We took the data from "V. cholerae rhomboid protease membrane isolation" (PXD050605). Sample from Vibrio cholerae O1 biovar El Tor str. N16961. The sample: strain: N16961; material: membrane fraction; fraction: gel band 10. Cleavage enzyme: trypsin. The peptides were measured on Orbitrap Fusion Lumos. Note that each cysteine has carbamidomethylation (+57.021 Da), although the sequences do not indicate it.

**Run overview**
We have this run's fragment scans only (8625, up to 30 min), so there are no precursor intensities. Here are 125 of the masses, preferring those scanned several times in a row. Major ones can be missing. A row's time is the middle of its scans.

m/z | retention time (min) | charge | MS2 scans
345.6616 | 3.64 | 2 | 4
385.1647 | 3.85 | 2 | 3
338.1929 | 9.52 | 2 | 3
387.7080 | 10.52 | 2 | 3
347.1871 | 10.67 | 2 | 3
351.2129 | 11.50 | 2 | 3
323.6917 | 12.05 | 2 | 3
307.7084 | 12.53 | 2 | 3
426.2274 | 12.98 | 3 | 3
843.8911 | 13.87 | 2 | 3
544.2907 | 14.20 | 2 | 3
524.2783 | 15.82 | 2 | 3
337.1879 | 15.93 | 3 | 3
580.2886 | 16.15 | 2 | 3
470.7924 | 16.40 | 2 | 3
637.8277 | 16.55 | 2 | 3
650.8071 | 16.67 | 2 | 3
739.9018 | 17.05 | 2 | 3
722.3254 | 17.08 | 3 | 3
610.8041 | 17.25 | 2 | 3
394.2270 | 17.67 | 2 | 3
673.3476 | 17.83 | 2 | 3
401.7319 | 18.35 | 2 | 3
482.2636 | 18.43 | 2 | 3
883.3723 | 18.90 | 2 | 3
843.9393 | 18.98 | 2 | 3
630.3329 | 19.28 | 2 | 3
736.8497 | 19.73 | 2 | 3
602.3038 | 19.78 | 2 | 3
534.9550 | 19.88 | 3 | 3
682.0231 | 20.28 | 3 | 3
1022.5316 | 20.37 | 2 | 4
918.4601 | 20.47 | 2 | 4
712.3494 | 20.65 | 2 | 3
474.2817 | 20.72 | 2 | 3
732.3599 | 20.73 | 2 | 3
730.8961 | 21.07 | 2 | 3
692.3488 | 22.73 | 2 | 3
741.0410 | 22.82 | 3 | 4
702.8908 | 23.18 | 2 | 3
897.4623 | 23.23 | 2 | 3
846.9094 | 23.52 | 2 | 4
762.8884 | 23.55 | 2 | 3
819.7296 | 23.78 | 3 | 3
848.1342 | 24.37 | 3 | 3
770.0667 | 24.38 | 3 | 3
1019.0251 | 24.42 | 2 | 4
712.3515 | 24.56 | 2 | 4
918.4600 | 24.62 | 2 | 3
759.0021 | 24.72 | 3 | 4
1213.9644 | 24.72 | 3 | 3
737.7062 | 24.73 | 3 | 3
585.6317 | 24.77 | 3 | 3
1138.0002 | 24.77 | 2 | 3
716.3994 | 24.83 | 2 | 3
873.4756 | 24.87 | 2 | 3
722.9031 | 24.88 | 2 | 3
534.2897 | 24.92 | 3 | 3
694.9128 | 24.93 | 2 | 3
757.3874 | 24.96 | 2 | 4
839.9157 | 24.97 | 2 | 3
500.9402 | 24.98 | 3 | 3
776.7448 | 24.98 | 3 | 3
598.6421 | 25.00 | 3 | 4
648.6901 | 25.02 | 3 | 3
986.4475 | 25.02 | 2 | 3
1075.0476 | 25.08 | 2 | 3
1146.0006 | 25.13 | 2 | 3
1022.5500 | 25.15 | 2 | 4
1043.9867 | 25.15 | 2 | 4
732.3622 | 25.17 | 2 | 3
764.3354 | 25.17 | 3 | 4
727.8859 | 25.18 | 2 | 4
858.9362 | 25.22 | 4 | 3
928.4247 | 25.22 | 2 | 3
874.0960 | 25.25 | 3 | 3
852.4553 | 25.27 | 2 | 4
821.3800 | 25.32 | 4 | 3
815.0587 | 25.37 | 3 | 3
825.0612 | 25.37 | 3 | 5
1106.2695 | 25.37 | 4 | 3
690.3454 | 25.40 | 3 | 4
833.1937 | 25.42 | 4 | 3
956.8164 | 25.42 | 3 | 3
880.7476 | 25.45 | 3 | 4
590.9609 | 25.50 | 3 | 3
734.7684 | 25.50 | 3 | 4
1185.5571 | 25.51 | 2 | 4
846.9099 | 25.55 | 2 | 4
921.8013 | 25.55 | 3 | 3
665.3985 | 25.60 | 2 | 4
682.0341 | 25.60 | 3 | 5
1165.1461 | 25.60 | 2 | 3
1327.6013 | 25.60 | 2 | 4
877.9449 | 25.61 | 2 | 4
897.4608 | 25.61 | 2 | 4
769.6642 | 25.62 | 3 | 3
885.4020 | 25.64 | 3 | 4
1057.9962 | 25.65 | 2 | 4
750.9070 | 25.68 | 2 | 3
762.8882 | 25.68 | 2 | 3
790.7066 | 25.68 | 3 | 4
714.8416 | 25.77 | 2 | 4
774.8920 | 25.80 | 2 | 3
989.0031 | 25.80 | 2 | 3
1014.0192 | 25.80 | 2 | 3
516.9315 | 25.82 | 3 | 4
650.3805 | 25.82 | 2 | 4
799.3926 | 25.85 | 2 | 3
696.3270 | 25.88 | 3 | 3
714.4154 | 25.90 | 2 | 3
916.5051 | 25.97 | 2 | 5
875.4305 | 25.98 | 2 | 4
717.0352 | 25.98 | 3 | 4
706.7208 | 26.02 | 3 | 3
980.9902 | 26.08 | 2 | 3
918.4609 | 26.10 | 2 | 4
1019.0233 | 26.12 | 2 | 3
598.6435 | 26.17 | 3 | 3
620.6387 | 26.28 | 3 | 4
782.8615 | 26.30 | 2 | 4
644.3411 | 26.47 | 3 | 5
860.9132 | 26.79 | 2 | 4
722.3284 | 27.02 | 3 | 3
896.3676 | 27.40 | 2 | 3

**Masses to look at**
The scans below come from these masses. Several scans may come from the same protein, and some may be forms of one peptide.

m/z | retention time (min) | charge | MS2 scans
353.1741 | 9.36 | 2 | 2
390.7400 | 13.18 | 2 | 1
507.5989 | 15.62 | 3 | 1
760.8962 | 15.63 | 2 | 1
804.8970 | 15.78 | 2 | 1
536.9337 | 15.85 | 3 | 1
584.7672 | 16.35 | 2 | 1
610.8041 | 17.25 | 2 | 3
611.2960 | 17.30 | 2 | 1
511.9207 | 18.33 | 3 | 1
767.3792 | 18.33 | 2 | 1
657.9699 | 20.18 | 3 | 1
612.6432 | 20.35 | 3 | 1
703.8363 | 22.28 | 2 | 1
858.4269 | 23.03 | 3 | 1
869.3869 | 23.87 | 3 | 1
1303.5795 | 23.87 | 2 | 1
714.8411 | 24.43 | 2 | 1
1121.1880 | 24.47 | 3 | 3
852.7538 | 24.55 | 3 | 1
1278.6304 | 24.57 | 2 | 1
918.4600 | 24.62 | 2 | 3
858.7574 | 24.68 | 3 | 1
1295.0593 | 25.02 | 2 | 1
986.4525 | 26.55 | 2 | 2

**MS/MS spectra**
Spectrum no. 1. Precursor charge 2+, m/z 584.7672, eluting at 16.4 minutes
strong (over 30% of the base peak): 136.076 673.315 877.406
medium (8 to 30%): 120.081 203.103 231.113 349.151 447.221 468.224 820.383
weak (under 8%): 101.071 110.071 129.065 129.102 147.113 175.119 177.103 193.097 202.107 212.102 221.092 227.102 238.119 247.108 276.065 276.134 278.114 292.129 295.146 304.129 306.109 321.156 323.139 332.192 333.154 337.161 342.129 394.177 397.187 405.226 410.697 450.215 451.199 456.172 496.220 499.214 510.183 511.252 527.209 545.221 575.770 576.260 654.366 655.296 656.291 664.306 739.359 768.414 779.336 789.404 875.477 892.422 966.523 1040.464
Proposed sequence: AGYGFPEDNAK - 0.99
Protein: Porin, putative (VC_1854, Q9KQZ3)
Ions assigned: 147.113 is y1; 332.192 is y3; 447.221 is y4; 576.260 is y5; 673.315 is y6; 337.161 is y6^2+; 820.383 is y7; 410.697 is y7^2+; 877.406 is y8; 1040.464 is y9; 129.065 is b2; 292.129 is b3; 349.151 is b4; 496.220 is b5; 129.102 is y1-H2O; 656.291 is y6-NH3; 101.071 is a2; 321.156 is a4; 468.224 is a5; 193.097 is int(GY-CO); 221.092 is int(GY); 227.102 is int(PE); 278.114 is int(GYG); 342.129 is int(PED); 456.172 is int(PEDN); 527.209 is int(PEDNA); 120.081 is imm F; 136.076 is imm Y

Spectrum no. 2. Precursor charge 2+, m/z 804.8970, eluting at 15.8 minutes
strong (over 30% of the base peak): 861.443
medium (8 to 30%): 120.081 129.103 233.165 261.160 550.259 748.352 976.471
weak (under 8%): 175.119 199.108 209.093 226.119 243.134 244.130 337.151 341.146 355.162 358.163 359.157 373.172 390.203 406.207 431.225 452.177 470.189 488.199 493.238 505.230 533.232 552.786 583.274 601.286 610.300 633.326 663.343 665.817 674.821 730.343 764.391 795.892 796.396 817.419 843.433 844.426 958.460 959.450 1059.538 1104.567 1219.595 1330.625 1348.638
Proposed sequence: FLEDKDPTIGSGSSR - 0.99
Protein: Porin, putative (VC_1854, Q9KQZ3)
Ions assigned: 175.119 is y1; 406.207 is y4; 493.238 is y5; 550.259 is y6; 663.343 is y7; 764.391 is y8; 861.443 is y9; 431.225 is y9^2+; 976.471 is y10; 1104.567 is y11; 552.786 is y11^2+; 1219.595 is y12; 610.300 is y12^2+; 1348.638 is y13; 674.821 is y13^2+; 261.160 is b2; 390.203 is b3; 505.230 is b4; 633.326 is b5; 748.352 is b6; 1059.538 is b9; 533.232 is y6-NH3; 843.433 is y9-H2O; 958.460 is y10-H2O; 959.450 is y10-NH3; 730.343 is b6-H2O; 1330.625 is b13-NH3; 665.817 is b13-NH3^2+; 233.165 is a2; 795.892 is parent-H2O^2+; 199.108 is int(PT); 243.134 is int(LE); 244.130 is int(DK); 355.162 is int(EDK-H2O); 358.163 is int(LED); 359.157 is int(DKD); 373.172 is int(EDK); 488.199 is int(EDKD); 120.081 is imm F; 796.396 is parent-H2O^2+ M+1

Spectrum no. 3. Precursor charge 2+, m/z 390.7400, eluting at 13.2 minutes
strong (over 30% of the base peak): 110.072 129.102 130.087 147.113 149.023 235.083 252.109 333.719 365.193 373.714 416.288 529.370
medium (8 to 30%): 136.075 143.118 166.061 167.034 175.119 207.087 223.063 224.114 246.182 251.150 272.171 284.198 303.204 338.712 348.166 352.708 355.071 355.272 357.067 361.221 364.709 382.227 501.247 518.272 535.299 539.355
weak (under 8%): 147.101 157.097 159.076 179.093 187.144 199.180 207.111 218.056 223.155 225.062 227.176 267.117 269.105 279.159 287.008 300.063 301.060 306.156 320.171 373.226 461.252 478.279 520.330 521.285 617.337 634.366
Proposed sequence: NHILGVK - 0.99
Protein: Porin, putative (VC_1854, Q9KQZ3)
Ions assigned: 147.113 is y1; 246.182 is y2; 303.204 is y3; 416.288 is y4; 529.370 is y5; 333.719 is y6^2+; 252.109 is b2; 365.193 is b3; 478.279 is b4; 535.299 is b5; 634.366 is b6; 129.102 is y1-H2O; 130.087 is y1-NH3; 235.083 is b2-NH3; 348.166 is b3-NH3; 461.252 is b4-NH3; 518.272 is b5-NH3; 617.337 is b6-NH3; 224.114 is a2; 382.227 is parent-NH3^2+; 157.097 is int(GV); 199.180 is int(IL-CO); 223.155 is int(HI-CO); 227.176 is int(IL); 251.150 is int(HI); 284.198 is int(ILG); 110.072 is imm H

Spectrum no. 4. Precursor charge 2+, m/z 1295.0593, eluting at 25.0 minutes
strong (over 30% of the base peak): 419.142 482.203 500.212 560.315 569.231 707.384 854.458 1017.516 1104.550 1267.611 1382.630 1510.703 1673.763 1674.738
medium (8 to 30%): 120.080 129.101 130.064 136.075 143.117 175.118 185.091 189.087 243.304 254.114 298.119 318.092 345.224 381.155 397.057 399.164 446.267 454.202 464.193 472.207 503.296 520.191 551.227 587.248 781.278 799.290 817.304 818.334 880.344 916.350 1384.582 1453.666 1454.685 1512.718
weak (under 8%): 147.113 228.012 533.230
Proposed sequence: (pyro)-QWTTSDDVYGADYSYFFGGTGLR - 0.99
Protein: Porin, putative (VC_1854, Q9KQZ3)
Ions assigned: 175.118 is y1; 345.224 is y3; 446.267 is y4; 503.296 is y5; 560.315 is y6; 707.384 is y7; 854.458 is y8; 1017.516 is y9; 1104.550 is y10; 1267.611 is y11; 1382.630 is y12; 1453.666 is y13; 1510.703 is y14; 1673.763 is y15; 298.119 is b2; 399.164 is b3; 500.212 is b4; 587.248 is b5; 817.304 is b7; 381.155 is b3-H2O; 482.203 is b4-H2O; 569.231 is b5-H2O; 799.290 is b7-H2O; 189.087 is int(TS); 318.092 is int(SDD); 419.142 is int(TSDD); 120.080 is imm F; 136.075 is imm Y

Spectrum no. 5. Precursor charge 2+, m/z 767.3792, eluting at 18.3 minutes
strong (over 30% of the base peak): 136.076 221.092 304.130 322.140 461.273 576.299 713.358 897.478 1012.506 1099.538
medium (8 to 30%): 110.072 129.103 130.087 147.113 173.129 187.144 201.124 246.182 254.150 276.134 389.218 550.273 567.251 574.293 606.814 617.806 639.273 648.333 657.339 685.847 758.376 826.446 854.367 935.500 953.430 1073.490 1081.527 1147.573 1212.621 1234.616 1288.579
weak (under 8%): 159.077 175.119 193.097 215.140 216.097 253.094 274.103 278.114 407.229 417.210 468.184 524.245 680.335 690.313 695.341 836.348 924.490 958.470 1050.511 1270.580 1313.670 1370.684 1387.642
Proposed sequence: YGTLSDALHDSQVK - 0.99
Protein: Porin, putative (VC_1854, Q9KQZ3)
Ions assigned: 147.113 is y1; 246.182 is y2; 461.273 is y4; 576.299 is y5; 713.358 is y6; 826.446 is y7; 897.478 is y8; 1012.506 is y9; 1099.538 is y10; 550.273 is y10^2+; 1212.621 is y11; 606.814 is y11^2+; 1313.670 is y12; 657.339 is y12^2+; 1370.684 is y13; 685.847 is y13^2+; 221.092 is b2; 322.140 is b3; 958.470 is b9; 1073.490 is b10; 1288.579 is b12; 1387.642 is b13; 129.103 is y1-H2O; 130.087 is y1-NH3; 695.341 is y6-H2O; 1081.527 is y10-H2O; 648.333 is y12-H2O^2+; 304.130 is b3-H2O; 417.210 is b4-H2O; 690.313 is b7-H2O; 1270.580 is b12-H2O; 193.097 is a2; 758.376 is parent-H2O^2+; 159.077 is int(GT); 173.129 is int(LS-CO); 187.144 is int(TL-CO); 201.124 is int(LS); 215.140 is int(TL); 216.097 is int(SQ); 253.094 is int(HD); 274.103 is int(SDA); 468.184 is int(HDSQ); 110.072 is imm H; 136.076 is imm Y

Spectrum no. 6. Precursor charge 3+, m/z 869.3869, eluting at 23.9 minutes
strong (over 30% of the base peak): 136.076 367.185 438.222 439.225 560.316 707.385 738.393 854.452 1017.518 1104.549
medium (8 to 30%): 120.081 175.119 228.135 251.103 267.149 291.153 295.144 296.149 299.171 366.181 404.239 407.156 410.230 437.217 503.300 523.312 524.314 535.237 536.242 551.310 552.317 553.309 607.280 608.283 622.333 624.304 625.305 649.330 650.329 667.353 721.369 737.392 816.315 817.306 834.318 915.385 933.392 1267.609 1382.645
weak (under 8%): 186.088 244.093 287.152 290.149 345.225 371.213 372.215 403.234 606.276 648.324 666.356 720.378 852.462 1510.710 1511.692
Against scan 4, the neutral mass is about 17.03 Da heavier. Shared peaks include scan 4's y6, y7, y8, y9, y10, y11, y12 and y14.
Proposed sequence: QWTTSDDVYGADYSYFFGGTGLR - 0.99
Protein: Porin, putative (VC_1854, Q9KQZ3)
Ions assigned: 175.119 is y1; 345.225 is y3; 503.300 is y5; 560.316 is y6; 707.385 is y7; 854.452 is y8; 1017.518 is y9; 1104.549 is y10; 1267.609 is y11; 1382.645 is y12; 1510.710 is y14; 933.392 is b8; 625.305 is y11-H2O^2+; 816.315 is b7-H2O; 817.306 is b7-NH3; 915.385 is b8-H2O; 287.152 is a2; 244.093 is int(GAD); 251.103 is int(YS); 267.149 is int(FF-CO); 295.144 is int(FF); 407.156 is int(YGAD); 120.081 is imm F; 136.076 is imm Y

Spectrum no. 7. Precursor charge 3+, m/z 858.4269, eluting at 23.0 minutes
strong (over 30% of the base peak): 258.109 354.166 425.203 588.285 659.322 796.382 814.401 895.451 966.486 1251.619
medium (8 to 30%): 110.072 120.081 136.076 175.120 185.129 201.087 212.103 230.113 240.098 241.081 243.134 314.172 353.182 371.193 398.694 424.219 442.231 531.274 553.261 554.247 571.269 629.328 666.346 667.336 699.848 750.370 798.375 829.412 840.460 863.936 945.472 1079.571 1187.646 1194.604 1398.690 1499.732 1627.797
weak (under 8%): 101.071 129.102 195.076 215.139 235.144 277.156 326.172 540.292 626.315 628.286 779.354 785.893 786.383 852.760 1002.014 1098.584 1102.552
Proposed sequence: QELAELYVGATFGDLAVHAGGGQNR - 0.99
Protein: Porin, putative (VC_1854, Q9KQZ3)
Ions assigned: 175.120 is y1; 588.285 is y6; 659.322 is y7; 796.382 is y8; 398.694 is y8^2+; 895.451 is y9; 966.486 is y10; 1079.571 is y11; 540.292 is y11^2+; 1194.604 is y12; 1251.619 is y13; 626.315 is y13^2+; 1398.690 is y14; 699.848 is y14^2+; 1499.732 is y15; 750.370 is y15^2+; 785.893 is y16^2+; 1627.797 is y17; 814.401 is y17^2+; 863.936 is y18^2+; 945.472 is y19^2+; 1002.014 is y20^2+; 258.109 is b2; 371.193 is b3; 442.231 is b4; 571.269 is b5; 779.354 is y8-NH3; 240.098 is b2-H2O; 241.081 is b2-NH3; 353.182 is b3-H2O; 354.166 is b3-NH3; 424.219 is b4-H2O; 425.203 is b4-NH3; 553.261 is b5-H2O; 554.247 is b5-NH3; 666.346 is b6-H2O; 667.336 is b6-NH3; 829.412 is b7-H2O; 101.071 is a1; 230.113 is a2; 852.760 is parent-NH3^3+; 185.129 is int(LA); 201.087 is int(AE); 215.139 is int(EL-CO); 243.134 is int(EL); 277.156 is int(LY); 314.172 is int(ELA); 110.072 is imm H; 120.081 is imm F; 136.076 is imm Y

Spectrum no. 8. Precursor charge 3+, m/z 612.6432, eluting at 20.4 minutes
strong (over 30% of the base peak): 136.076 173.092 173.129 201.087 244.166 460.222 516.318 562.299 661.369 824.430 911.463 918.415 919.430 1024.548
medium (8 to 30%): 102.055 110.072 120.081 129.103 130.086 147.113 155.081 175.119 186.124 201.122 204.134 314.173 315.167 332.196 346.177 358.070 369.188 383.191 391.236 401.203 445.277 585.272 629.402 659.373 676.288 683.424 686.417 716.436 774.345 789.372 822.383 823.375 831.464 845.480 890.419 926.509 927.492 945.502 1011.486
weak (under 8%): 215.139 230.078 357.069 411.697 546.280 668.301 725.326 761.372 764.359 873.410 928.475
Proposed sequence: AGVDANYTVNDSLALQGK - 0.99
Protein: Porin, putative (VC_1854, Q9KQZ3)
Ions assigned: 147.113 is y1; 204.134 is y2; 332.196 is y3; 445.277 is y4; 516.318 is y5; 629.402 is y6; 716.436 is y7; 831.464 is y8; 945.502 is y9; 129.103 is y1-H2O; 130.086 is y1-NH3; 186.124 is y2-H2O; 315.167 is y3-NH3; 927.492 is y9-H2O; 928.475 is y9-NH3; 774.345 is b8-H2O; 873.410 is b9-H2O; 136.076 is imm Y
Likely interfering peptide: AELSYVGNFPK [z=2] - 201.087 is b2; 244.166 is y2; 314.173 is b3; 391.236 is y3; 401.203 is b4; 562.299 is y5; 661.369 is y6; 824.430 is y7; 911.463 is y8; 1024.548 is y9

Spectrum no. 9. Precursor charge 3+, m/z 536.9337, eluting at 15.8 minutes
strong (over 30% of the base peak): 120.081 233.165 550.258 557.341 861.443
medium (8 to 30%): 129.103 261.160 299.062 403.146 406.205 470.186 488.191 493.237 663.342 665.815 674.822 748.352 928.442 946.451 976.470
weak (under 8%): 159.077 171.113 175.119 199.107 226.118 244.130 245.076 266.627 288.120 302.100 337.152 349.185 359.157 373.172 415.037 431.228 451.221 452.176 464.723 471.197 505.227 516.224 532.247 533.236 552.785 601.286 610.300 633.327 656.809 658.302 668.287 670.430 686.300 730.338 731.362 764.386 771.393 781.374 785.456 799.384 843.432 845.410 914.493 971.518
The same neutral mass as scan 2, at another charge and at about the same time. Shared peaks include scan 2's y7, y8, y9, y9^2+, y10, y11^2+, y12^2+ and y13^2+.
Proposed sequence: FLEDKDPTIGSGSSR - 0.99
Protein: Porin, putative (VC_1854, Q9KQZ3)
Ions assigned: 175.119 is y1; 349.185 is y3; 406.205 is y4; 493.237 is y5; 550.258 is y6; 663.342 is y7; 764.386 is y8; 861.443 is y9; 431.228 is y9^2+; 976.470 is y10; 552.785 is y11^2+; 610.300 is y12^2+; 674.822 is y13^2+; 731.362 is y14^2+; 261.160 is b2; 505.227 is b4; 633.327 is b5; 748.352 is b6; 845.410 is b7; 946.451 is b8; 532.247 is y6-H2O; 533.236 is y6-NH3; 266.627 is y6-H2O^2+; 843.432 is y9-H2O; 730.338 is b6-H2O; 928.442 is b8-H2O; 464.723 is b8-H2O^2+; 665.815 is b13-NH3^2+; 233.165 is a2; 171.113 is int(IG); 199.107 is int(PT); 244.130 is int(DK); 245.076 is int(ED); 359.157 is int(DKD); 373.172 is int(EDK); 120.081 is imm F
Likely interfering peptide: TGEDIPITAR [z=2] - 159.077 is b2; 288.120 is b3; 403.146 is b4; 557.341 is y5; 670.430 is y6; 785.456 is y7; 914.493 is y8; 971.518 is y9

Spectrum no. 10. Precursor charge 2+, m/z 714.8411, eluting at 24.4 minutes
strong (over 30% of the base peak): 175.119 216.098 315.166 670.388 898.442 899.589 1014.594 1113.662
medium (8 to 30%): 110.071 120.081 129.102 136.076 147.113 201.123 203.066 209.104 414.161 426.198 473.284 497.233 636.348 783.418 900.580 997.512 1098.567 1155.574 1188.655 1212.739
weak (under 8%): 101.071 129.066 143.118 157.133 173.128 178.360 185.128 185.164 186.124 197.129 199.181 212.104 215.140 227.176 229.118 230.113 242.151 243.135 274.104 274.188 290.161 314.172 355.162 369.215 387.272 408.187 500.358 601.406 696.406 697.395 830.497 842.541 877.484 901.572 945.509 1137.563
Proposed sequence: SDAGTVDFYGQLR - 0.99
Protein: Porin, putative (VC_1854, Q9KQZ3)
Ions assigned: 175.119 is y1; 473.284 is y4; 636.348 is y5; 783.418 is y6; 898.442 is y7; 997.512 is y8; 1098.567 is y9; 1155.574 is y10; 203.066 is b2; 274.104 is b3; 1137.563 is y10-H2O; 414.161 is b5-H2O; 212.104 is int(AGT-H2O); 230.113 is int(AGT); 101.071 is imm Q; 120.081 is imm F; 136.076 is imm Y
Likely interfering peptide: TNVVDGQLTIIVR [z=2] - 216.098 is b2; 274.188 is y2; 315.166 is b3; 387.272 is y3; 500.358 is y4; 601.406 is y5; 842.541 is y7; 1014.594 is y9; 1113.662 is y10; 1212.739 is y11

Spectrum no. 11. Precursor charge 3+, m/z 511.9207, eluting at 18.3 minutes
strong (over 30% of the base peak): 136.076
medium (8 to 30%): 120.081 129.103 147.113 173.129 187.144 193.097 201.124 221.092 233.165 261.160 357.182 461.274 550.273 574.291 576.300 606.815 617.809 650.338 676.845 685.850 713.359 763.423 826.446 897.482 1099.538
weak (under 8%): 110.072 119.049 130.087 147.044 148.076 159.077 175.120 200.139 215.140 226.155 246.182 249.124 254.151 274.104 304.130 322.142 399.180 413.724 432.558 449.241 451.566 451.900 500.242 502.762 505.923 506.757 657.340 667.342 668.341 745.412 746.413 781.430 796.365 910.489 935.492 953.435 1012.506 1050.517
The same neutral mass as scan 5, at another charge and at about the same time. The peaks in common include scan 5's y7, y8, y9, y10, y10^2+, y11^2+, y12^2+ and y13^2+.
Proposed sequence: YGTLSDALHDSQVK - 0.99
Protein: Porin, putative (VC_1854, Q9KQZ3)
Ions assigned: 147.113 is y1; 246.182 is y2; 461.274 is y4; 576.300 is y5; 713.359 is y6; 357.182 is y6^2+; 826.446 is y7; 413.724 is y7^2+; 897.482 is y8; 449.241 is y8^2+; 1012.506 is y9; 506.757 is y9^2+; 1099.538 is y10; 550.273 is y10^2+; 606.815 is y11^2+; 657.340 is y12^2+; 685.850 is y13^2+; 221.092 is b2; 322.142 is b3; 129.103 is y1-H2O; 130.087 is y1-NH3; 676.845 is y13-H2O^2+; 304.130 is b3-H2O; 193.097 is a2; 505.923 is parent-H2O^3+; 159.077 is int(GT); 173.129 is int(LS-CO); 187.144 is int(TL-CO); 201.124 is int(LS); 215.140 is int(TL); 274.104 is int(SDA); 110.072 is imm H; 136.076 is imm Y

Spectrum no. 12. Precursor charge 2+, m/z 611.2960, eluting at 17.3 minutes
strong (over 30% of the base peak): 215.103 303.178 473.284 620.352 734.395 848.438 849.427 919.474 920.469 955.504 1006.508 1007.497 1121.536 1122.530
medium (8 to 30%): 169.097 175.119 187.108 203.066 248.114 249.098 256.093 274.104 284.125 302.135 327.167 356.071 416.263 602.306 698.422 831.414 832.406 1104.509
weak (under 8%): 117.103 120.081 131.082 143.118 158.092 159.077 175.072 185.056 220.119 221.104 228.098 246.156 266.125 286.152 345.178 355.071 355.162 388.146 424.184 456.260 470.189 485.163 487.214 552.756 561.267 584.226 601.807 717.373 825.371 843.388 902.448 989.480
Proposed sequence: VDSANNFGIGAR with an M+1 precursor - 0.70 or VDSAN(deam)NFGIGAR - 0.20
A deamidated peptide is hard to tell from a heavier isotope of the unmodified one.
Protein: Porin, putative (VC_1854, Q9KQZ3)
Ions assigned (top candidate): 175.119 is y1; 246.156 is y2; 303.178 is y3; 416.263 is y4; 473.284 is y5; 620.352 is y6; 734.395 is y7; 848.438 is y8; 919.474 is y9; 1006.508 is y10; 1121.536 is y11; 561.267 is y11^2+; 215.103 is b2; 302.135 is b3; 487.214 is b5; 158.092 is y1-NH3; 286.152 is y3-NH3; 456.260 is y5-NH3; 717.373 is y7-NH3; 831.414 is y8-NH3; 902.448 is y9-NH3; 989.480 is y10-NH3; 1104.509 is y11-NH3; 552.756 is y11-NH3^2+; 284.125 is b3-H2O; 355.162 is b4-H2O; 470.189 is b5-NH3; 584.226 is b6-NH3; 187.108 is a2; 131.082 is int(SA-CO); 159.077 is int(SA); 175.072 is int(DS-CO); 185.056 is int(DS-H2O); 203.066 is int(DS); 256.093 is int(DSA-H2O); 274.104 is int(DSA); 388.146 is int(DSAN); 120.081 is imm F; 1122.530 is y11 M+1

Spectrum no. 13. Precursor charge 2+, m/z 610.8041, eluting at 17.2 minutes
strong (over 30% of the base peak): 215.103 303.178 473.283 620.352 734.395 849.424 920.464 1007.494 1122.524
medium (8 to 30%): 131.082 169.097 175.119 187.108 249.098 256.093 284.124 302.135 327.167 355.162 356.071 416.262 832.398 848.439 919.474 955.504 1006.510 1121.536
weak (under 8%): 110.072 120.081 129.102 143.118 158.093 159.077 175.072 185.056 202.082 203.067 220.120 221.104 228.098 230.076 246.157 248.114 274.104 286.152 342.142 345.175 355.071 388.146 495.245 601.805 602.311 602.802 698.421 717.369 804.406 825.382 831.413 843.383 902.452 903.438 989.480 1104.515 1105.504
Proposed sequence: VDSANNFGIGAR - 0.99
Protein: Porin, putative (VC_1854, Q9KQZ3)
Ions assigned: 175.119 is y1; 246.157 is y2; 303.178 is y3; 416.262 is y4; 473.283 is y5; 620.352 is y6; 734.395 is y7; 848.439 is y8; 919.474 is y9; 1006.510 is y10; 1121.536 is y11; 215.103 is b2; 302.135 is b3; 158.093 is y1-NH3; 286.152 is y3-NH3; 717.369 is y7-NH3; 831.413 is y8-NH3; 902.452 is y9-NH3; 989.480 is y10-NH3; 495.245 is y10-NH3^2+; 1104.515 is y11-NH3; 284.124 is b3-H2O; 355.162 is b4-H2O; 187.108 is a2; 601.805 is parent-H2O^2+; 131.082 is int(SA-CO); 159.077 is int(SA); 175.072 is int(DS-CO); 185.056 is int(DS-H2O); 203.067 is int(DS); 256.093 is int(DSA-H2O); 274.104 is int(DSA); 388.146 is int(DSAN); 120.081 is imm F

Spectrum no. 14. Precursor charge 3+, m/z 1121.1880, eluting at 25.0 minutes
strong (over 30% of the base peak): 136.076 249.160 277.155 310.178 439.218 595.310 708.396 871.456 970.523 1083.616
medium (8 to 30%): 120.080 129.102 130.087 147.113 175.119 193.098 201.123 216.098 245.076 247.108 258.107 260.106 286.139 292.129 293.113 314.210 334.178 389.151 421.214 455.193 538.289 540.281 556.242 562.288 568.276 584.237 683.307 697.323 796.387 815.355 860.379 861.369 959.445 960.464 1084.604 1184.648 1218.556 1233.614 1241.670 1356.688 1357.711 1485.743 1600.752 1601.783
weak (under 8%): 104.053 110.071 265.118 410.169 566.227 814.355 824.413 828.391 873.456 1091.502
Proposed sequence: LYAGYEYVMQEANTGADEDGTLVYLGVEYK - 0.99
Protein: Porin, putative (VC_1854, Q9KQZ3)
Ions assigned: 147.113 is y1; 310.178 is y2; 439.218 is y3; 538.289 is y4; 595.310 is y5; 708.396 is y6; 871.456 is y7; 970.523 is y8; 1083.616 is y9; 1184.648 is y10; 1241.670 is y11; 1356.688 is y12; 1485.743 is y13; 1600.752 is y14; 277.155 is b2; 568.276 is b5; 697.323 is b6; 860.379 is b7; 959.445 is b8; 1218.556 is b10; 129.102 is y1-H2O; 130.087 is y1-NH3; 421.214 is y3-H2O; 249.160 is a2; 540.281 is a5; 216.098 is int(NT); 245.076 is int(DE); 258.107 is int(QE); 260.106 is int(MQ); 265.118 is int(YE-CO); 286.139 is int(GVE); 292.129 is int(YAG); 293.113 is int(YE); 314.210 is int(TLV); 334.178 is int(YLG); 389.151 is int(MQE); 455.193 is int(YAGY); 104.053 is imm M; 136.076 is imm Y

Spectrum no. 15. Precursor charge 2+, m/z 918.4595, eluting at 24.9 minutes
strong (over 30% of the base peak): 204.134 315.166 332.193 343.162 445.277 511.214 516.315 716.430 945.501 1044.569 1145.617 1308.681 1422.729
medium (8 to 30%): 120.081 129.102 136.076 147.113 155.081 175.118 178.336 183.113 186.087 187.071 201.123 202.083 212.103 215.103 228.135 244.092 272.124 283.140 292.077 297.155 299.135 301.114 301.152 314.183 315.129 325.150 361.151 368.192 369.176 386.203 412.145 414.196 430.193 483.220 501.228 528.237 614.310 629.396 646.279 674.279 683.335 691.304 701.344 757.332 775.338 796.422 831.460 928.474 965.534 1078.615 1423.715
Same neutral mass as scan 8, at another charge, but 5 min later. Shared peaks include scan 8's y2, y3, y4, y5, y6, y7, y8 and y9.
Proposed sequence: AGVDANYTVNDSLALQGK - 0.99
Protein: Porin, putative (VC_1854, Q9KQZ3)
Ions assigned: 147.113 is y1; 204.134 is y2; 332.193 is y3; 445.277 is y4; 516.315 is y5; 629.396 is y6; 716.430 is y7; 831.460 is y8; 945.501 is y9; 1044.569 is y10; 1145.617 is y11; 1308.681 is y12; 1422.729 is y13; 228.135 is b3; 343.162 is b4; 414.196 is b5; 528.237 is b6; 691.304 is b7; 129.102 is y1-H2O; 314.183 is y3-H2O; 315.166 is y3-NH3; 928.474 is y9-NH3; 325.150 is b4-H2O; 511.214 is b6-NH3; 674.279 is b7-NH3; 386.203 is a5; 183.113 is int(TV-H2O); 186.087 is int(AN); 187.071 is int(DA); 201.123 is int(TV); 215.103 is int(VD); 272.124 is int(GVD); 301.114 is int(DAN); 430.193 is int(TVND); 136.076 is imm Y

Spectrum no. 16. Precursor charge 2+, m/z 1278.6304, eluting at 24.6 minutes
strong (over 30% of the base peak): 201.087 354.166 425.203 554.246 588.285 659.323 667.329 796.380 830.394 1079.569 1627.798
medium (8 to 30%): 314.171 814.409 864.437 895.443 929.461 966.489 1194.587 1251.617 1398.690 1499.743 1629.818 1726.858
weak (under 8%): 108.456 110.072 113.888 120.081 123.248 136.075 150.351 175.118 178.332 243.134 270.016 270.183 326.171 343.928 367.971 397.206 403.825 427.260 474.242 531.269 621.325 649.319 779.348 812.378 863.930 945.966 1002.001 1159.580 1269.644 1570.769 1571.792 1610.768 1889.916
Compared with scan 7, the neutral mass is about 17.01 Da lighter. Recurring here: that scan's y12, y13, y14, y15, y17, y17^2+, y18^2+ and y20^2+. Moved by the same mass: scan 7's b5 to 554.246.
Proposed sequence: (pyro)-QELAELYVGATFGDLAVHAGGGQNR - 0.99
Protein: Porin, putative (VC_1854, Q9KQZ3)
Ions assigned: 175.118 is y1; 474.242 is y4; 531.269 is y5; 588.285 is y6; 659.323 is y7; 796.380 is y8; 895.443 is y9; 966.489 is y10; 1079.569 is y11; 1194.587 is y12; 1251.617 is y13; 1398.690 is y14; 1499.743 is y15; 1570.769 is y16; 1627.798 is y17; 814.409 is y17^2+; 1726.858 is y18; 863.930 is y18^2+; 1889.916 is y19; 1002.001 is y20^2+; 354.166 is b3; 425.203 is b4; 554.246 is b5; 667.329 is b6; 830.394 is b7; 929.461 is b8; 779.348 is y8-NH3; 1610.768 is y17-NH3; 649.319 is b6-H2O; 812.378 is b7-H2O; 326.171 is a3; 397.206 is a4; 201.087 is int(AE); 243.134 is int(EL); 314.171 is int(ELA); 110.072 is imm H; 120.081 is imm F; 136.075 is imm Y; 864.437 is y18^2+ M+1

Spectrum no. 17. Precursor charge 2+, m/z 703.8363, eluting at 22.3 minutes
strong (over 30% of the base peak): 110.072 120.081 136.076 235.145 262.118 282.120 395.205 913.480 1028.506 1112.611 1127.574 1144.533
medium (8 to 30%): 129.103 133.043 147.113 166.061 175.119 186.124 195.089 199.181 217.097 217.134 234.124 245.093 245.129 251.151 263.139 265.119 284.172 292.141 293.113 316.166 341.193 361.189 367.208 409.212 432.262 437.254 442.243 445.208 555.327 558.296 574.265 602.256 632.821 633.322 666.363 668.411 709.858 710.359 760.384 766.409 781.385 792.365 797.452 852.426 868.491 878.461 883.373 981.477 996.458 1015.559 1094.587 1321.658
Proposed sequence: YVYEADSFWVK - 0.99
Protein: Porin, putative (VC_1854, Q9KQZ3)
Ions assigned: 147.113 is y1; 432.262 is y3; 666.363 is y5; 781.385 is y6; 852.426 is y7; 981.477 is y8; 1144.533 is y9; 263.139 is b2; 129.103 is y1-H2O; 245.129 is b2-H2O; 235.145 is a2; 120.081 is imm F; 136.076 is imm Y
Likely interfering peptide: SGHIPGSSCLPFAELITGHK [z=3] - 282.120 is b3; 284.172 is y2; 341.193 is y3; 395.205 is b4; 442.243 is y4; 555.327 is y5; 668.411 is y6; 797.452 is y7; 868.491 is y8; 883.373 is b9; 996.458 is b10; 1015.559 is y9; 1112.611 is y10

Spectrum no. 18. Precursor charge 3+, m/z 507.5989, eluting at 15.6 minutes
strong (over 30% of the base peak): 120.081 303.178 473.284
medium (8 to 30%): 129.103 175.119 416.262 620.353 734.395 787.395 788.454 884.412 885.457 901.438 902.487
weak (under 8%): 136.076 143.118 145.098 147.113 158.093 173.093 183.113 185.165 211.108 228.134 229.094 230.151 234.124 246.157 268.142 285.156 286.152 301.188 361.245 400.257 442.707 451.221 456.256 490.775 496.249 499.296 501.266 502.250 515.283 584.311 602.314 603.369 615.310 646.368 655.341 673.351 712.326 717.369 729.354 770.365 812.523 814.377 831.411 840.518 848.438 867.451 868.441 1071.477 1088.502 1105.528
Compared with scan 13, this peptide measures about 300.18 Da heavier. The peaks in common include scan 13's y1, y2, y3, y4, y5, y6, y7 and y8. Moved by the same mass: scan 13's b2 to 515.283 (b5 here), b3 to 602.314 (b6 here).
Proposed sequence: ATKVDSANNFGIGAR - 0.99
Protein: Porin, putative (VC_1854, Q9KQZ3)
Ions assigned: 175.119 is y1; 246.157 is y2; 303.178 is y3; 416.262 is y4; 473.284 is y5; 620.353 is y6; 734.395 is y7; 848.438 is y8; 173.093 is b2; 301.188 is b3; 400.257 is b4; 515.283 is b5; 602.314 is b6; 673.351 is b7; 787.395 is b8; 901.438 is b9; 451.221 is b9^2+; 1105.528 is b11; 158.093 is y1-NH3; 286.152 is y3-NH3; 456.256 is y5-NH3; 717.369 is y7-NH3; 831.411 is y8-NH3; 655.341 is b7-H2O; 770.365 is b8-NH3; 884.412 is b9-NH3; 442.707 is b9-NH3^2+; 1088.502 is b11-NH3; 145.098 is a2; 229.094 is int(NN); 230.151 is int(TK); 120.081 is imm F
Likely interfering peptide: LNGQEITIK [z=2] - 147.113 is y1; 228.134 is b2; 285.156 is b3; 361.245 is y3; 603.369 is y5; 788.454 is y7

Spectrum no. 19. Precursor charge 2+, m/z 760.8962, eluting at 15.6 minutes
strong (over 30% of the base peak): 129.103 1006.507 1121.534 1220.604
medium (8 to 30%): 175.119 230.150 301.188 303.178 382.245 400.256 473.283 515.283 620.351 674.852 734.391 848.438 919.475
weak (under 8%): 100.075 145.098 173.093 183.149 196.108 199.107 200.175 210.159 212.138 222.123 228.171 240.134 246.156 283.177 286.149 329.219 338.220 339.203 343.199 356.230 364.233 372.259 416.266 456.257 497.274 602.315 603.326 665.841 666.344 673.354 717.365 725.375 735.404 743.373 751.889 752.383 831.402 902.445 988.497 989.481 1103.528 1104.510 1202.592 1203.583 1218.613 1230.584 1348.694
Same neutral mass as scan 18, at another charge and at about the same time. Recurring here: scan 18's y1, y2, y3, y4, y5, y6, y7 and y8.
Proposed sequence: ATKVDSANNFGIGAR - 0.99
Protein: Porin, putative (VC_1854, Q9KQZ3)
Ions assigned: 175.119 is y1; 246.156 is y2; 303.178 is y3; 416.266 is y4; 473.283 is y5; 620.351 is y6; 734.391 is y7; 848.438 is y8; 919.475 is y9; 1006.507 is y10; 1121.534 is y11; 1220.604 is y12; 1348.694 is y13; 674.852 is y13^2+; 725.375 is y14^2+; 173.093 is b2; 301.188 is b3; 400.256 is b4; 515.283 is b5; 602.315 is b6; 673.354 is b7; 1218.613 is b12; 286.149 is y3-NH3; 456.257 is y5-NH3; 603.326 is y6-NH3; 717.365 is y7-NH3; 902.445 is y9-NH3; 988.497 is y10-H2O; 989.481 is y10-NH3; 1103.528 is y11-H2O; 1104.510 is y11-NH3; 1202.592 is y12-H2O; 1203.583 is y12-NH3; 665.841 is y13-H2O^2+; 666.344 is y13-NH3^2+; 283.177 is b3-H2O; 382.245 is b4-H2O; 497.274 is b5-H2O; 145.098 is a2; 372.259 is a4; 751.889 is parent-H2O^2+; 752.383 is parent-NH3^2+; 200.175 is int(KV-CO); 212.138 is int(TK-H2O); 228.171 is int(KV); 230.150 is int(TK); 329.219 is int(TKV); 343.199 is int(KVD)

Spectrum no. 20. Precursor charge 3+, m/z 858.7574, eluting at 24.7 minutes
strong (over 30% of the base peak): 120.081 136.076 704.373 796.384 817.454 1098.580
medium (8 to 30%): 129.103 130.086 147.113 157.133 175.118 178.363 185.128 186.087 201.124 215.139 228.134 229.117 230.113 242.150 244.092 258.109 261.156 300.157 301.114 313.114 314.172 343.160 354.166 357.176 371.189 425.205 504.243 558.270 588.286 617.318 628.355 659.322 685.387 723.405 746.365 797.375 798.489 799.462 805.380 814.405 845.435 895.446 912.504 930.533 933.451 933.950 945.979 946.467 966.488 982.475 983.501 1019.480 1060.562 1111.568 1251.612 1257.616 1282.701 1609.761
Proposed sequence: QELAELYVGATFGDLAVHAGGGQNR with an M+1 precursor - 0.80 or Q(deam)ELAELYVGATFGDLAVHAGGGQNR - 0.10
A deamidated peptide is hard to tell from a heavier isotope of the unmodified one.
Protein: Porin, putative (VC_1854, Q9KQZ3)
Ions assigned (top candidate): 175.118 is y1; 588.286 is y6; 659.322 is y7; 796.384 is y8; 895.446 is y9; 966.488 is y10; 1251.612 is y13; 814.405 is y17^2+; 258.109 is b2; 371.189 is b3; 617.318 is y13-H2O^2+; 1609.761 is y17-H2O; 805.380 is y17-H2O^2+; 354.166 is b3-NH3; 425.205 is b4-NH3; 230.113 is a2; 186.087 is int(AGG); 228.134 is int(VGA); 300.157 is int(DLA); 314.172 is int(ELA); 357.176 is int(GDLA); 120.081 is imm F; 136.076 is imm Y

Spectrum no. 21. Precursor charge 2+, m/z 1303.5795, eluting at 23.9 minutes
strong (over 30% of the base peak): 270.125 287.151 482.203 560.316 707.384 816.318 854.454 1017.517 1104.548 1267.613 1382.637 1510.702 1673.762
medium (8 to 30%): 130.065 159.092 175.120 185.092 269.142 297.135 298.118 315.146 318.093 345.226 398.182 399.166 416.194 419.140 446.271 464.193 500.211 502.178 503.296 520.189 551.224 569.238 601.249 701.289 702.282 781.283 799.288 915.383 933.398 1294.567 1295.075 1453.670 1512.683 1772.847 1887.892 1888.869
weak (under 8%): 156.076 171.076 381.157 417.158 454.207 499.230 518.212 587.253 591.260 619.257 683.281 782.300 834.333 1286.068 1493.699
The same neutral mass as scan 6, in a different charge state and at about the same time. Shared peaks include scan 6's y6, y7, y8, y9, y10, y11, y12 and y14.
Proposed sequence: QWTTSDDVYGADYSYFFGGTGLR - 0.99
Protein: Porin, putative (VC_1854, Q9KQZ3)
Ions assigned: 175.120 is y1; 345.226 is y3; 446.271 is y4; 503.296 is y5; 560.316 is y6; 707.384 is y7; 854.454 is y8; 1017.517 is y9; 1104.548 is y10; 1267.613 is y11; 1382.637 is y12; 1453.670 is y13; 1510.702 is y14; 1673.762 is y15; 1772.847 is y16; 315.146 is b2; 416.194 is b3; 834.333 is b7; 933.398 is b8; 297.135 is b2-H2O; 298.118 is b2-NH3; 398.182 is b3-H2O; 399.166 is b3-NH3; 499.230 is b4-H2O; 500.211 is b4-NH3; 587.253 is b5-NH3; 701.289 is b6-H2O; 702.282 is b6-NH3; 816.318 is b7-H2O; 915.383 is b8-H2O; 287.151 is a2; 1294.567 is parent-H2O^2+; 1295.075 is parent-NH3^2+; 318.093 is int(SDD); 419.140 is int(TSDD); 159.092 is imm W

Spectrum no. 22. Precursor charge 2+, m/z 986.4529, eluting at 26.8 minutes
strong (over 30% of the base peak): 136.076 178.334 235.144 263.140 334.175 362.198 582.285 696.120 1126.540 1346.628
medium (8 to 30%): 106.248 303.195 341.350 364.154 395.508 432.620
Proposed sequence: VYAEYGYGDGTTLGYTNK - 0.90
Protein: Porin, putative (VC_1854, Q9KQZ3)
Ions assigned: 362.198 is y3; 582.285 is y5; 1126.540 is y11; 1346.628 is y13; 263.140 is b2; 334.175 is b3; 235.144 is a2; 136.076 is imm Y

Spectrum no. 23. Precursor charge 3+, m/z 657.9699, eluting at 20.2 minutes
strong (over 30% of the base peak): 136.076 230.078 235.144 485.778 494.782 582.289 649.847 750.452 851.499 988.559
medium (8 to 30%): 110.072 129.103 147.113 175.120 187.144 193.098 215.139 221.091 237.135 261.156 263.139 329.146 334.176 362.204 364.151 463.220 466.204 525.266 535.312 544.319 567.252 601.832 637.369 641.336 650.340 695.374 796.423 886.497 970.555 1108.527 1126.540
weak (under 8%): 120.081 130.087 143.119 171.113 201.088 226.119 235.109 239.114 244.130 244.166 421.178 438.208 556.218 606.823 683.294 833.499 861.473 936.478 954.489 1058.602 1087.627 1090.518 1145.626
Same neutral mass as scan 22, in a different charge state, but 7 min earlier. Shared peaks include scan 22's b2, b3, y3, y5 and y11.
Proposed sequence: VYAEYGYGDGTTLGYTNK - 0.99
Protein: Porin, putative (VC_1854, Q9KQZ3)
Ions assigned: 147.113 is y1; 261.156 is y2; 362.204 is y3; 525.266 is y4; 582.289 is y5; 695.374 is y6; 796.423 is y7; 954.489 is y9; 1126.540 is y11; 263.139 is b2; 334.176 is b3; 463.220 is b4; 129.103 is y1-H2O; 130.087 is y1-NH3; 244.130 is y2-NH3; 936.478 is y9-H2O; 1108.527 is y11-H2O; 235.144 is a2; 364.151 is int(YAE); 136.076 is imm Y
Likely interfering peptide: NDVHTLTFTLR [z=2] - 175.120 is y1; 230.078 is b2; 329.146 is b3; 466.204 is b4; 567.252 is b5; 637.369 is y5; 750.452 is y6; 851.499 is y7; 988.559 is y8; 1087.627 is y9

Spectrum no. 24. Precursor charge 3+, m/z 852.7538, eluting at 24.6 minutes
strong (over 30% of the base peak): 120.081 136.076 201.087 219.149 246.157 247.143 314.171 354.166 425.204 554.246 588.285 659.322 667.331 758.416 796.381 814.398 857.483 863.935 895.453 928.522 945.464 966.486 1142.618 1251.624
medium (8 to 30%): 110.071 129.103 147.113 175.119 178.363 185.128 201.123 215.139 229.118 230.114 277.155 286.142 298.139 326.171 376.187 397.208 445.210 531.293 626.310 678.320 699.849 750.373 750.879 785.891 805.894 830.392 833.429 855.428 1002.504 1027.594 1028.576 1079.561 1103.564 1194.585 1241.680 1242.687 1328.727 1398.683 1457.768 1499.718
Same neutral mass as scan 16, at another charge and at about the same time. Shared peaks include scan 16's y10, y11, y12, y13, y14, y15, y17^2+ and y18^2+.
Proposed sequence: (pyro)-QELAELYVGATFGDLAVHAGGGQNR - 0.99
Protein: Porin, putative (VC_1854, Q9KQZ3)
Ions assigned: 175.119 is y1; 588.285 is y6; 659.322 is y7; 796.381 is y8; 895.453 is y9; 966.486 is y10; 1079.561 is y11; 1194.585 is y12; 1251.624 is y13; 626.310 is y13^2+; 1398.683 is y14; 699.849 is y14^2+; 1499.718 is y15; 750.373 is y15^2+; 785.891 is y16^2+; 814.398 is y17^2+; 863.935 is y18^2+; 945.464 is y19^2+; 354.166 is b3; 425.204 is b4; 554.246 is b5; 667.331 is b6; 830.392 is b7; 805.894 is y17-NH3^2+; 855.428 is y18-NH3^2+; 326.171 is a3; 397.208 is a4; 185.128 is int(LA); 201.087 is int(AE); 201.123 is int(DL-CO); 229.118 is int(DL); 230.114 is int(GAT); 277.155 is int(LY); 286.142 is int(GDL); 314.171 is int(ELA); 110.071 is imm H; 120.081 is imm F; 136.076 is imm Y; 750.879 is y15^2+ M+1
Likely interfering peptide: FVESVDVAVNLGIDAR [z=2] - 246.157 is y2; 247.143 is b2; 376.187 is b3; 531.293 is y5; 758.416 is y7; 857.483 is y8; 928.522 is y9; 1027.594 is y10; 1142.618 is y11; 1241.680 is y12; 1457.768 is y14

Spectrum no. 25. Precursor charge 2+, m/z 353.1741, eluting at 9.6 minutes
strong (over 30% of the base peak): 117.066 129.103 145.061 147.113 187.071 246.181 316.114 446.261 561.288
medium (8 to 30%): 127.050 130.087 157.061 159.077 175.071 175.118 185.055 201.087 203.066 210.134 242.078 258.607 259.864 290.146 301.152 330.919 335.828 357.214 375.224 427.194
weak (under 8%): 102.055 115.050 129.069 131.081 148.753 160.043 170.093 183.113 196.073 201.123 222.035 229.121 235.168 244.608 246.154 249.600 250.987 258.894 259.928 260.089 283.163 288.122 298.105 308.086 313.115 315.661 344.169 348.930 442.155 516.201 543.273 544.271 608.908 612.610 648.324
Proposed sequence: GSDAEVK - 0.99
Protein: Porin, putative (VC_1854, Q9KQZ3)
Ions assigned: 147.113 is y1; 246.181 is y2; 375.224 is y3; 446.261 is y4; 561.288 is y5; 648.324 is y6; 145.061 is b2; 260.089 is b3; 129.103 is y1-H2O; 130.087 is y1-NH3; 357.214 is y3-H2O; 543.273 is y5-H2O; 315.661 is y6-H2O^2+; 127.050 is b2-H2O; 242.078 is b3-H2O; 313.115 is b4-H2O; 442.155 is b5-H2O; 117.066 is a2; 344.169 is parent-H2O^2+; 159.077 is int(DA-CO); 175.071 is int(SD-CO); 185.055 is int(SD-H2O); 187.071 is int(DA); 201.087 is int(AE); 201.123 is int(EV-CO); 203.066 is int(SD); 229.121 is int(EV); 298.105 is int(DAE-H2O); 316.114 is int(DAE); 102.055 is imm E

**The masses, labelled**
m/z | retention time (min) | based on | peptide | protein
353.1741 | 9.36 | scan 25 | GSDAEVK | Porin, putative (Q9KQZ3)
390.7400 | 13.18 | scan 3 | NHILGVK | Porin, putative (Q9KQZ3)
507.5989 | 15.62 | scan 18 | ATKVDSANNFGIGAR | Porin, putative (Q9KQZ3)
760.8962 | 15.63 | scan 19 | ATKVDSANNFGIGAR | Porin, putative (Q9KQZ3)
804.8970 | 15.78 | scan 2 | FLEDKDPTIGSGSSR | Porin, putative (Q9KQZ3)
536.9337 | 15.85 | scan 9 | FLEDKDPTIGSGSSR | Porin, putative (Q9KQZ3)
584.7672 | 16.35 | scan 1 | AGYGFPEDNAK | Porin, putative (Q9KQZ3)
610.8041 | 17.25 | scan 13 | VDSANNFGIGAR | Porin, putative (Q9KQZ3)
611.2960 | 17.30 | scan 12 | VDSANNFGIGAR with an M+1 precursor (uncertain) | Porin, putative (Q9KQZ3)
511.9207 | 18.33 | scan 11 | YGTLSDALHDSQVK | Porin, putative (Q9KQZ3)
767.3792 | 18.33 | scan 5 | YGTLSDALHDSQVK | Porin, putative (Q9KQZ3)
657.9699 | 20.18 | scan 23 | VYAEYGYGDGTTLGYTNK | Porin, putative (Q9KQZ3)
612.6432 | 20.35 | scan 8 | AGVDANYTVNDSLALQGK | Porin, putative (Q9KQZ3)
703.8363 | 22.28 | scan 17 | YVYEADSFWVK | Porin, putative (Q9KQZ3)
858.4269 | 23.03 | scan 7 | QELAELYVGATFGDLAVHAGGGQNR | Porin, putative (Q9KQZ3)
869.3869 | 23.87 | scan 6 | QWTTSDDVYGADYSYFFGGTGLR | Porin, putative (Q9KQZ3)
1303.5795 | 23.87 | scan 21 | QWTTSDDVYGADYSYFFGGTGLR | Porin, putative (Q9KQZ3)
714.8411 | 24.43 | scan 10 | SDAGTVDFYGQLR | Porin, putative (Q9KQZ3)
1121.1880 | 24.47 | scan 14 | LYAGYEYVMQEANTGADEDGTLVYLGVEYK | Porin, putative (Q9KQZ3)
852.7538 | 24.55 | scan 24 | (pyro)-QELAELYVGATFGDLAVHAGGGQNR | Porin, putative (Q9KQZ3)
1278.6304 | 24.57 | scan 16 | (pyro)-QELAELYVGATFGDLAVHAGGGQNR | Porin, putative (Q9KQZ3)
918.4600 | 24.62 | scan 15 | AGVDANYTVNDSLALQGK | Porin, putative (Q9KQZ3)
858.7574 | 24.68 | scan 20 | QELAELYVGATFGDLAVHAGGGQNR with an M+1 precursor (uncertain) | Porin, putative (Q9KQZ3)
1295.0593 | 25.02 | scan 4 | (pyro)-QWTTSDDVYGADYSYFFGGTGLR | Porin, putative (Q9KQZ3)
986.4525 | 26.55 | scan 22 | VYAEYGYGDGTTLGYTNK | Porin, putative (Q9KQZ3)

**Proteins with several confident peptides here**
- Scans 1, 2, 3, 4, 5, 6, 7, 8, 9, 10, 11, 12, 13, 14, 15, 16, 17, 18, 19, 20, 21, 22, 23, 24 and 25: 14 peptides of Porin, putative (VC_1854, Q9KQZ3). These scans cover residues 49-61, 66-98, 113-119, 130-213, 290-319 and 326-365 of its 368 residues.